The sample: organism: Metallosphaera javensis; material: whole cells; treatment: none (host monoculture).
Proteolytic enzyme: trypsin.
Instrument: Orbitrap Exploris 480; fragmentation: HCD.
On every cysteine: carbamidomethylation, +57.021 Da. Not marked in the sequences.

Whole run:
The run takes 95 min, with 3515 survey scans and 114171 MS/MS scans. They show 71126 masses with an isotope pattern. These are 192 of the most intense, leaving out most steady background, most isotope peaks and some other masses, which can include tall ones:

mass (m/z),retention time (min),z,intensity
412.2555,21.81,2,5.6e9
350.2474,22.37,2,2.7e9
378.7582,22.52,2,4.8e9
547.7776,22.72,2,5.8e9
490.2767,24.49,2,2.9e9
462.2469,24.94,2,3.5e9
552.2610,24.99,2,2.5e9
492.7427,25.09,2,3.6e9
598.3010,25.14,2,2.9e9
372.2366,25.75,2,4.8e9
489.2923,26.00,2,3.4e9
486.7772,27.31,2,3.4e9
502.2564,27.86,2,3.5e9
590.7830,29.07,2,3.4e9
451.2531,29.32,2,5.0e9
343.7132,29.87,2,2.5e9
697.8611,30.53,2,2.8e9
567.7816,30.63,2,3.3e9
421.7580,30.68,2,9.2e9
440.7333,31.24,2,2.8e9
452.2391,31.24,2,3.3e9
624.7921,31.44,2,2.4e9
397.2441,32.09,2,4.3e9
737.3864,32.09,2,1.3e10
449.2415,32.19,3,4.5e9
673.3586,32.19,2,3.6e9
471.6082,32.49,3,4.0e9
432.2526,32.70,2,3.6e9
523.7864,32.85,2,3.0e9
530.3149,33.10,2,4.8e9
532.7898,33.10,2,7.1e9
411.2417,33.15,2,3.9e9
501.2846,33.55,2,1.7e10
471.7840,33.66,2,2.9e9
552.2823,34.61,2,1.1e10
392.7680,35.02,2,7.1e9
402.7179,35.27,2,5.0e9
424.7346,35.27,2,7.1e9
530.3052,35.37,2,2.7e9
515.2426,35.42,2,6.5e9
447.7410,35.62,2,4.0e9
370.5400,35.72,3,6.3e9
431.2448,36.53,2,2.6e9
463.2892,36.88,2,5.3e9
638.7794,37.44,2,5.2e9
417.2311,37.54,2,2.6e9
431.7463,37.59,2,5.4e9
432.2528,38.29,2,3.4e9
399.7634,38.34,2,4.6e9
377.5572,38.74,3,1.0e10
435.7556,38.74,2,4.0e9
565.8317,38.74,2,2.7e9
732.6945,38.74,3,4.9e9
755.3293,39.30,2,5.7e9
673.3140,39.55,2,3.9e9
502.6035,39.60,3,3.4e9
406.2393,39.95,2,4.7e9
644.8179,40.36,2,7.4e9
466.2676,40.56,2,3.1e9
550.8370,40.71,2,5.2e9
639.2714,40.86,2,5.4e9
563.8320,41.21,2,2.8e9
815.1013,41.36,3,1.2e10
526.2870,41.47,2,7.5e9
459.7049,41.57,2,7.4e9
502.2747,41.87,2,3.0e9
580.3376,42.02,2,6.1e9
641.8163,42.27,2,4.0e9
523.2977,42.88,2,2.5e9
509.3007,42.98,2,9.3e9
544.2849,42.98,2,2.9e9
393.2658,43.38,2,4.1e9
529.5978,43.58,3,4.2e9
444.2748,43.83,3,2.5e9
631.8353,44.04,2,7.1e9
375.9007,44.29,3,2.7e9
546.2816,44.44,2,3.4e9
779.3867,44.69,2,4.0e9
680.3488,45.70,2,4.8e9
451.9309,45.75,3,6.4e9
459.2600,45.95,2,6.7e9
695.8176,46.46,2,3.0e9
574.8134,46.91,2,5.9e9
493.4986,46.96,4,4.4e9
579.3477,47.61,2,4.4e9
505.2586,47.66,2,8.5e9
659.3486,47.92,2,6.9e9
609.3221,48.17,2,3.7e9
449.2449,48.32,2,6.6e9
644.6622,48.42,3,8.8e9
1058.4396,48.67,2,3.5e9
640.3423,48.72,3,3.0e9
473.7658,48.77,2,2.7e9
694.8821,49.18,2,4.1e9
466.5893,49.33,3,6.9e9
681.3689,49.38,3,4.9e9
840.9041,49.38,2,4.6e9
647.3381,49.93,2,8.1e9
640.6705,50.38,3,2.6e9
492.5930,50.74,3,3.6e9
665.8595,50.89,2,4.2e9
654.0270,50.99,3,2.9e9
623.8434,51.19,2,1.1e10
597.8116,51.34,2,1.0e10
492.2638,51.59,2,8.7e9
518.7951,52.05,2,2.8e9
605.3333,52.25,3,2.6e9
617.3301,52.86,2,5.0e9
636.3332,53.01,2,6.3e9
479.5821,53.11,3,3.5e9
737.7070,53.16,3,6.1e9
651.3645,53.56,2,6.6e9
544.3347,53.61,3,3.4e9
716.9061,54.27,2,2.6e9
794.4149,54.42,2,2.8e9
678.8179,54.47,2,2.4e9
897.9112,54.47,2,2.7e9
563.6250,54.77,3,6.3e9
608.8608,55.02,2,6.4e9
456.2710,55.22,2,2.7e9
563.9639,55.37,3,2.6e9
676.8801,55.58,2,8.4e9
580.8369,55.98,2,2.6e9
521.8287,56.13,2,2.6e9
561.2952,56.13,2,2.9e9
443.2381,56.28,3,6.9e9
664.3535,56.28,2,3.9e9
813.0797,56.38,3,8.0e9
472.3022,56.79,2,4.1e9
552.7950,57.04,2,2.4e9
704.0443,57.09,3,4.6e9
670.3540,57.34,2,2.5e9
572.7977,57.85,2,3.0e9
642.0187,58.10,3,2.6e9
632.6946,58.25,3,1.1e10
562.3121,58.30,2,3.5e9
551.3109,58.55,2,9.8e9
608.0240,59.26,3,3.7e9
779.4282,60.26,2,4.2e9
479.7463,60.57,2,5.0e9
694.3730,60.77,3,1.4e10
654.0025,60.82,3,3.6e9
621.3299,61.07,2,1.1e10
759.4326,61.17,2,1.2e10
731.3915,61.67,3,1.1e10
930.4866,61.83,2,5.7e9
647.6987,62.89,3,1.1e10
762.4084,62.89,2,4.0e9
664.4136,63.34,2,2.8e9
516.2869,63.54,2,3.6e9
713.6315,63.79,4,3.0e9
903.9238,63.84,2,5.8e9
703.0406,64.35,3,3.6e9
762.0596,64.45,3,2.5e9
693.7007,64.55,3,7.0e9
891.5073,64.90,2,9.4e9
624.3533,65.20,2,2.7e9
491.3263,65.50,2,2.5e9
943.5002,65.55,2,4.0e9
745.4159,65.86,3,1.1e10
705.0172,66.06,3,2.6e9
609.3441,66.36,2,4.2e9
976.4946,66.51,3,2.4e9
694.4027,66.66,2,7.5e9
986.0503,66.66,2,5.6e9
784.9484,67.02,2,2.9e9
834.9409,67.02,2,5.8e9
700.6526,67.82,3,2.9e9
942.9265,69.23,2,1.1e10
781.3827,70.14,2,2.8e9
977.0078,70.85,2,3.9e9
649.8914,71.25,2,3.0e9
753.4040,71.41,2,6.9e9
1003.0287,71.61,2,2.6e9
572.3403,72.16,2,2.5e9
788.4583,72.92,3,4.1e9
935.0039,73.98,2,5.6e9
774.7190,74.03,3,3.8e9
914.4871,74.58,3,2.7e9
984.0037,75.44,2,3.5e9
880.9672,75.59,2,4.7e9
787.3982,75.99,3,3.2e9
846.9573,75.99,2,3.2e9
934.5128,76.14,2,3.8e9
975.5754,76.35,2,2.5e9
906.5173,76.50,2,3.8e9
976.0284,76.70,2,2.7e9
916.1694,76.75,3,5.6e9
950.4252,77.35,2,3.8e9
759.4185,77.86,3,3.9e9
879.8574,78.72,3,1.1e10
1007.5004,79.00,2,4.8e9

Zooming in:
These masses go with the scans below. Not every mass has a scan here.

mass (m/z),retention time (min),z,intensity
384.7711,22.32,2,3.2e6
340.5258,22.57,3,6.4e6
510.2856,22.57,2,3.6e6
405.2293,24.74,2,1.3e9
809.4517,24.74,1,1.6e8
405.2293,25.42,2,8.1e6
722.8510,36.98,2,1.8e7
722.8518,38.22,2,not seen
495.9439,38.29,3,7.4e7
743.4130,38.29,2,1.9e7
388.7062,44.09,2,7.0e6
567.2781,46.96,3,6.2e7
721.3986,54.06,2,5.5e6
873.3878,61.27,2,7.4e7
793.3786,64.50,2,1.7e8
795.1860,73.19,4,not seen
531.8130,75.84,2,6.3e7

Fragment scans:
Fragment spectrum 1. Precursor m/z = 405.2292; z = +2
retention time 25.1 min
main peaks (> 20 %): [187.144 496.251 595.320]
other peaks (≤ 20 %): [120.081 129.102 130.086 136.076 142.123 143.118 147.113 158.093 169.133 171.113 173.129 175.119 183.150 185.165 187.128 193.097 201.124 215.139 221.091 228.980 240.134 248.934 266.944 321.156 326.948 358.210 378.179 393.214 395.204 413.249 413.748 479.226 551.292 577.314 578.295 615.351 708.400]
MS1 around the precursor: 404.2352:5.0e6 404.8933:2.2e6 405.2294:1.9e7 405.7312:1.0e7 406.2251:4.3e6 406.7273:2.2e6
Assignments: 136.076 Y immonium, 158.093 y1-NH3, 173.129 VT-CO internal, 175.119 y1, 187.144 a2, 193.097 GY-CO internal, 201.124 VT internal, 215.139 b2, 221.091 GY internal, 321.156 y2-NH3, 378.179 y3-NH3, 395.204 y3, 479.226 y4-NH3, 496.251 y4, 577.314 y5-H2O, 578.295 y5-NH3, 595.320 y5, 708.400 y6
Proposed peptide: TIVTGYR
Probability correct: 95%

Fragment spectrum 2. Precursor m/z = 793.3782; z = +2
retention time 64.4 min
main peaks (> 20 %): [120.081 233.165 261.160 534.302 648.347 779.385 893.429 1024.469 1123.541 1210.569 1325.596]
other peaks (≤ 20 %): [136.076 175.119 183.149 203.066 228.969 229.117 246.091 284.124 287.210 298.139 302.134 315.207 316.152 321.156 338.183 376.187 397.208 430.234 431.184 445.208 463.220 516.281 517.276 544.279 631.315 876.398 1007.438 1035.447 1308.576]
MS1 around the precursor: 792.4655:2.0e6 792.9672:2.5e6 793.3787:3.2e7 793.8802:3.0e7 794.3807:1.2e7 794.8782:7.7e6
Assignments: none made
Proposed peptide: none found

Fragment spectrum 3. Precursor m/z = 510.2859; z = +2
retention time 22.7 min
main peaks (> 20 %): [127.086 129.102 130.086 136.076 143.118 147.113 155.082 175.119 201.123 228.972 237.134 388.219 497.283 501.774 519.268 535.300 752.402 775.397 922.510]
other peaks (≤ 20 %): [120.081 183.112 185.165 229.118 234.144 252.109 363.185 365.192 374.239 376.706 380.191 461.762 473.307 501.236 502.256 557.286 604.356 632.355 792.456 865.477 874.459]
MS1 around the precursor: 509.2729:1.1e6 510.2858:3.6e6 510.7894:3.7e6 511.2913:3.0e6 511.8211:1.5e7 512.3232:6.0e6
Assignments: 127.086 a2, 129.102 y1-H2O, 130.086 y1-NH3, 147.113 y1, 155.082 b2, 234.144 y2, 252.109 GGH internal, 365.192 IGGH internal, 376.706 y8^2, 388.219 y4, 461.762 y10^2, 501.774 parent-NH3^2, 519.268 b6, 604.356 a7, 632.355 b7, 752.402 y8, 922.510 y10
Proposed peptide: PGIGGHLPGSK
Probability correct: 99%

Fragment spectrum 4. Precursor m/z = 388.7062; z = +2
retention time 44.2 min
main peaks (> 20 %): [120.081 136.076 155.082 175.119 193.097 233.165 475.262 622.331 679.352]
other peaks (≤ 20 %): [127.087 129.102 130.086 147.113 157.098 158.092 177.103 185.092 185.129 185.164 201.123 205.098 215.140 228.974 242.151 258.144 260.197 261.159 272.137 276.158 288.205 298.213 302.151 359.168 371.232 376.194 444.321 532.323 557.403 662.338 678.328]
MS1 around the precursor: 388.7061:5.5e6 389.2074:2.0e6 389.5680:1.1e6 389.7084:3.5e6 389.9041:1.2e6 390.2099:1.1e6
Assignments: 120.081 F immonium, 127.087 a2, 155.082 b2, 158.092 y1-NH3, 175.119 y1, 177.103 GF-CO internal, 205.098 GF internal, 272.137 y2-NH3, 302.151 b3, 359.168 y3-NH3, 376.194 y3, 475.262 y4, 622.331 y5, 679.352 y6
Proposed peptide: PGFVSNR
Probability correct: 99%

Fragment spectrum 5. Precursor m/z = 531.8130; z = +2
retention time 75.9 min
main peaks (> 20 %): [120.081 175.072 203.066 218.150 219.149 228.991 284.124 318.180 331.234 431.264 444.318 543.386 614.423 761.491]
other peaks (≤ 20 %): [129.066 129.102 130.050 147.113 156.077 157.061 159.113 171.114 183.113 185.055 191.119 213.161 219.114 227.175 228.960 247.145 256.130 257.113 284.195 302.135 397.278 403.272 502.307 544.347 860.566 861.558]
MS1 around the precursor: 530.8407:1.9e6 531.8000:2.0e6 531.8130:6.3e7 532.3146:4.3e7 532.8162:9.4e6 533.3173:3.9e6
Assignments: none made
Proposed peptide: none found

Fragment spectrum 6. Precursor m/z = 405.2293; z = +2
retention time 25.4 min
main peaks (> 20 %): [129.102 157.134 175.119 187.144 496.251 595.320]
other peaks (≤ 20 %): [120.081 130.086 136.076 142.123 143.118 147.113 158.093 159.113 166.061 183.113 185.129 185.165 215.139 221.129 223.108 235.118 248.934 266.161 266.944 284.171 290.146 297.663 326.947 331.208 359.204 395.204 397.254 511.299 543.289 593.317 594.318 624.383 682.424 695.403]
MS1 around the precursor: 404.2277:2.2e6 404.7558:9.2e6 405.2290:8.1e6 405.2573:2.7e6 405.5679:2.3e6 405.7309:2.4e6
The same precursor as scan 1 and at about the same time. The peaks in common include that scan's b2, y1, y3, y4 and y5.
Assignments: 136.076 Y immonium, 158.093 y1-NH3, 175.119 y1, 187.144 a2, 215.139 b2, 395.204 y3, 496.251 y4, 595.320 y5
Proposed peptide: TIVTGYR
Probability correct: 60%

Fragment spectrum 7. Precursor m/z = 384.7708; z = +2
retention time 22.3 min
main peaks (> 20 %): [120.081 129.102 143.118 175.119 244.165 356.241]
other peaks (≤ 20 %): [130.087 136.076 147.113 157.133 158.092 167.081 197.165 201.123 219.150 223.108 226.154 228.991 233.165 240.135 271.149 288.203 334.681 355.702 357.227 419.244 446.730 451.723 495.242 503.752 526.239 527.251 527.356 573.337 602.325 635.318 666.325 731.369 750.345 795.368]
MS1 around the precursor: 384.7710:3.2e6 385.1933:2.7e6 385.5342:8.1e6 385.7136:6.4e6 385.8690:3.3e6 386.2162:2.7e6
Assignments: 129.102 y1-H2O, 130.087 y1-NH3, 147.113 y1, 226.154 y2-H2O, 244.165 y2, 527.356 y5
Proposed peptide: KIIAVPK
Probability correct: 55%

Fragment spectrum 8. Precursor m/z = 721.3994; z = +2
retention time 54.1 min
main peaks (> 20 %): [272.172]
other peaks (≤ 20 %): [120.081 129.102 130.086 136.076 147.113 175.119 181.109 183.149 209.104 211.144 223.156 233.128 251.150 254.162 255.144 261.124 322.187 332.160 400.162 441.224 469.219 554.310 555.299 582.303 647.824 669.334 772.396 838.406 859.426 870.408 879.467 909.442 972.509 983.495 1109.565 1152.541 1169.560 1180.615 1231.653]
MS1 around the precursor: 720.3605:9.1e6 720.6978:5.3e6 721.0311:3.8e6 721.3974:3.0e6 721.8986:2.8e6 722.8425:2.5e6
Assignments: 129.102 y1-H2O, 130.086 y1-NH3, 147.113 y1, 183.149 a2, 211.144 b2, 870.408 b8, 1231.653 y12
Proposed peptide: PLSTQDDIAAALVK
Probability correct: 40%

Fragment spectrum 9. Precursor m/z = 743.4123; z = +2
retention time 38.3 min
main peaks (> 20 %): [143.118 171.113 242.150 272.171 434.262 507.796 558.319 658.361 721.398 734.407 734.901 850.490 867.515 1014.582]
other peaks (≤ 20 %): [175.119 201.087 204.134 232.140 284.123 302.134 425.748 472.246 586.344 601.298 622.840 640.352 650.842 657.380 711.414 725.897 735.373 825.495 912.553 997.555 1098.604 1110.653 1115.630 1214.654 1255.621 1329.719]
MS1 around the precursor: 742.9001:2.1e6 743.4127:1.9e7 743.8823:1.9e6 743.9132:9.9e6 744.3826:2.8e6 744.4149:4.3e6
Assignments: 143.118 a2, 171.113 b2, 175.119 y1, 201.087 AE internal, 242.150 b3, 272.171 y2, 284.123 AET-H2O internal, 302.134 AET internal, 425.748 y8-NH3^2, 434.262 y8^2, 507.796 y9^2, 558.319 y10^2, 586.344 y5, 601.298 b6-H2O, 622.840 y11^2, 640.352 y6-NH3, 657.380 y6, 658.361 y12^2, 734.407 parent-H2O^2, 734.901 parent-NH3^2, 850.490 y8-NH3, 867.515 y8, 997.555 y9-NH3, 1014.582 y9, 1098.604 y10-NH3, 1115.630 y10, 1214.654 b12
Proposed peptide: GIAETFPIAGTRPR
Probability correct: 99%

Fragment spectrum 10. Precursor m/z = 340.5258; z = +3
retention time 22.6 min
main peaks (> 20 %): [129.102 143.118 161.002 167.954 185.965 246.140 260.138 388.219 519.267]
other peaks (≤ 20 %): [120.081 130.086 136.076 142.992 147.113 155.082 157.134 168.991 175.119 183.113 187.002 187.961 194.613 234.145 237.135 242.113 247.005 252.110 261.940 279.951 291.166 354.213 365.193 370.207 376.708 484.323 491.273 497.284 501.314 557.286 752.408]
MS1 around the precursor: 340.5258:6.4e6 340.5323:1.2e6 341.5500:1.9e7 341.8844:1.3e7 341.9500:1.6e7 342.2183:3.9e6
Same neutral mass as scan 3, in a different charge state and at about the same time. The peaks in common include that scan's b2, b6, y1, y2, y4, y8 and y8^2.
Assignments: 129.102 y1-H2O, 130.086 y1-NH3, 147.113 y1, 155.082 b2, 194.613 y4^2, 234.145 y2, 242.113 PGS internal, 252.110 GGH internal, 260.138 b6^2, 291.166 y3, 365.193 IGGH internal, 370.207 y4-H2O, 376.708 y8^2, 388.219 y4, 491.273 a6, 519.267 b6, 752.408 y8
Proposed peptide: PGIGGHLPGSK
Probability correct: 99%

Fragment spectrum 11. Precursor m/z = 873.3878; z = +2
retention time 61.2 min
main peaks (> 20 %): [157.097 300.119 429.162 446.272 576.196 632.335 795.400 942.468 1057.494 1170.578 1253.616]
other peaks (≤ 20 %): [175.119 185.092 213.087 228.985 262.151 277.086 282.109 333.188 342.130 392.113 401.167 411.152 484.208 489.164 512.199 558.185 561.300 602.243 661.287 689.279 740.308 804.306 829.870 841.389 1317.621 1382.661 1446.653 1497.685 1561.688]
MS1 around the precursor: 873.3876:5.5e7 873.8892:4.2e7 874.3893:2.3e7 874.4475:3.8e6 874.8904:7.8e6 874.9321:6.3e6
Assignments: none made
Proposed peptide: unidentified

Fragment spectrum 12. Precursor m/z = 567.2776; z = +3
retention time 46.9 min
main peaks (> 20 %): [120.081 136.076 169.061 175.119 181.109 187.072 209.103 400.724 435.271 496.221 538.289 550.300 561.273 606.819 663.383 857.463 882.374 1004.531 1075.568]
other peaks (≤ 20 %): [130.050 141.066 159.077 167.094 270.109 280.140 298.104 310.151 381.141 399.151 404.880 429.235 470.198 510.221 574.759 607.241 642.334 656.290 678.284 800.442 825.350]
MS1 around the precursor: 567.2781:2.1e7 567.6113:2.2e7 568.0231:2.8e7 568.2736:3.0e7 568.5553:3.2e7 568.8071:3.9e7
Assignments: 120.081 F immonium, 159.077 a2, 169.061 b2-H2O, 175.119 y1, 181.109 AH-CO internal, 187.072 b2, 209.103 AH internal, 280.140 AHA internal, 298.104 b3-H2O, 310.151 TAH internal, 399.151 b4-H2O, 400.724 y6^2, 429.235 y7^2, 435.271 y3, 510.221 b10-H2O^2, 538.289 y9^2, 550.300 y4, 561.273 parent-H2O^3, 606.819 y10^2, 607.241 b6-H2O, 642.334 y11^2, 663.383 y5, 678.284 b7-H2O, 800.442 y6, 825.350 b8-H2O, 857.463 y7, 882.374 b9-H2O, 1004.531 y8, 1075.568 y9
Proposed peptide: EGETAHAFGHLDFIR
Probability correct: 99%

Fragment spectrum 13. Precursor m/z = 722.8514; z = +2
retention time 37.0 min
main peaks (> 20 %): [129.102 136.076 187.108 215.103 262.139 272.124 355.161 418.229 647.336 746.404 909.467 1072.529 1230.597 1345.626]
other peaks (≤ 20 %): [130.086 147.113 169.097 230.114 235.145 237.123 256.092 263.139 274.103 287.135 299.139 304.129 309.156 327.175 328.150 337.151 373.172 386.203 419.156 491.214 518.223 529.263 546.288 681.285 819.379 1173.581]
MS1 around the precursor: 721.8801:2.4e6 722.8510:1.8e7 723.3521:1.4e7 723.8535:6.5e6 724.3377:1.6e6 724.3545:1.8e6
Assignments: 129.102 y1-H2O, 130.086 y1-NH3, 136.076 Y immonium, 147.113 y1, 187.108 a2, 215.103 b2, 230.114 TQ internal, 235.145 YV-CO internal, 256.092 DGT-H2O internal, 262.139 y2, 263.139 YV internal, 272.124 b3, 274.103 DGT internal, 287.135 TQG internal, 355.161 b4-H2O, 373.172 b4, 386.203 VTQG internal, 418.229 y4, 518.223 b5-H2O, 529.263 y5-NH3, 546.288 y5, 647.336 y6, 681.285 b6-H2O, 746.404 y7, 909.467 y8, 1072.529 y9, 1173.581 y10, 1230.597 y11, 1345.626 y12
Proposed peptide: VDGTYYVTQGVDK
Probability correct: 99%

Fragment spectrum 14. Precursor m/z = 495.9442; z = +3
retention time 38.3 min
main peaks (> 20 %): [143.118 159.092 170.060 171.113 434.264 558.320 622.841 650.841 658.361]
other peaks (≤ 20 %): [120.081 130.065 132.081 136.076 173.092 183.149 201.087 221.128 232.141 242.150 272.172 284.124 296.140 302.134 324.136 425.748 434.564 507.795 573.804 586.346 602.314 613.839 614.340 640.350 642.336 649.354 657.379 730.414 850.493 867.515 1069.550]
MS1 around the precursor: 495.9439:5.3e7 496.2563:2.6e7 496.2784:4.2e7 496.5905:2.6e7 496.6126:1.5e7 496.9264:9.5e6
Same neutral mass as scan 9, in a different charge state and at about the same time. The peaks in common include scan 9's y5, y6, y8, y8^2, y9^2, y10^2, y11^2 and y12^2.
Assignments: 120.081 F immonium, 143.118 a2, 171.113 b2, 173.092 AE-CO internal, 201.087 AE internal, 242.150 b3, 272.172 y2, 284.124 AET-H2O internal, 302.134 AET internal, 425.748 y8-NH3^2, 434.264 y8^2, 507.795 y9^2, 558.320 y10^2, 586.346 y5, 613.839 y11-H2O^2, 614.340 y11-H2O^2 13C, 622.841 y11^2, 640.350 y6-NH3, 649.354 y12-H2O^2, 657.379 y6, 658.361 y12^2, 850.493 y8-NH3, 867.515 y8
Proposed peptide: GIAETFPIAGTRPR
Probability correct: 99%

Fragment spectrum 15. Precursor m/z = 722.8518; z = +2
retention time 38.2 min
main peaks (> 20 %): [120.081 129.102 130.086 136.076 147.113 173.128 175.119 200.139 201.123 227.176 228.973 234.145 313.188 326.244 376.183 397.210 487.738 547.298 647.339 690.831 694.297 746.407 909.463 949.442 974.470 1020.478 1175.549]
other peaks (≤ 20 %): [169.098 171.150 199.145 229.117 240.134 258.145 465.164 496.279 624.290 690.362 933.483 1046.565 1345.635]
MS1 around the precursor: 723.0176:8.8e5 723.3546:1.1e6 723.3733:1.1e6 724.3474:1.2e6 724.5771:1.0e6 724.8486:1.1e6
Same precursor as scan 13. Shared peaks include that scan's y1, y6, y7, y8 and y12.
Assignments: 129.102 y1-H2O, 130.086 y1-NH3, 136.076 Y immonium, 147.113 y1, 647.339 y6, 746.407 y7, 909.463 y8, 1345.635 y12
Proposed peptide: VDGTYYVTQGVDK
Probability correct: 90%
Another precursor seems to contribute: VVNIASGDLGACAAK, charge 2, m/z 723.37; its peaks: 199.145 b2, 313.188 b3, 690.362 y7, 949.442 y10, 1020.478 y11

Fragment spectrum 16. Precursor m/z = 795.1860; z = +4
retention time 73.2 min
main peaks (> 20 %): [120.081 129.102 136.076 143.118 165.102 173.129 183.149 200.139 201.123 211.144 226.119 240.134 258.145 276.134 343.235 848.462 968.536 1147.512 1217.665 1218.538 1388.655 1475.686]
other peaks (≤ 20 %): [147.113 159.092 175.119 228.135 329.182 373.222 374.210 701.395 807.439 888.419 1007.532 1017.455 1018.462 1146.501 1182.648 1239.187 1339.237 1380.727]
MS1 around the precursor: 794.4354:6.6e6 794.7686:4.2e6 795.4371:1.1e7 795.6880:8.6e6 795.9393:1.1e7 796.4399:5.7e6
Assignments: 120.081 F immonium, 136.076 Y immonium, 175.119 y1, 228.135 VGA internal, 240.134 VAS-H2O internal, 258.145 VAS internal, 276.134 b2, 329.182 QSI internal, 701.395 y7, 848.462 y8, 1182.648 y22^2, 1239.187 b22^2
Proposed peptide: FQPQSILAVASRPYAFTPVQKFAEVVGAR
Probability correct: 60%

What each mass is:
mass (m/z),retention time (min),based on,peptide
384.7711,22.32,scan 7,KIIAVPK (uncertain)
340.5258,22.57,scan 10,PGIGGHLPGSK
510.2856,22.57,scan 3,PGIGGHLPGSK
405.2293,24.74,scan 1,TIVTGYR
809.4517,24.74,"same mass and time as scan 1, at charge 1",TIVTGYR
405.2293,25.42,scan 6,TIVTGYR (uncertain)
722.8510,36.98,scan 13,VDGTYYVTQGVDK
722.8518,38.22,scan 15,VDGTYYVTQGVDK
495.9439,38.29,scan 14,GIAETFPIAGTRPR
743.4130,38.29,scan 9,GIAETFPIAGTRPR
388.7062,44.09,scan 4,PGFVSNR
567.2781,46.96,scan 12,EGETAHAFGHLDFIR
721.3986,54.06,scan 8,PLSTQDDIAAALVK (only a guess)
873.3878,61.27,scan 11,unassigned
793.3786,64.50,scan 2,unassigned
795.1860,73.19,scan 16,FQPQSILAVASRPYAFTPVQKFAEVVGAR (uncertain)
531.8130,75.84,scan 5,unassigned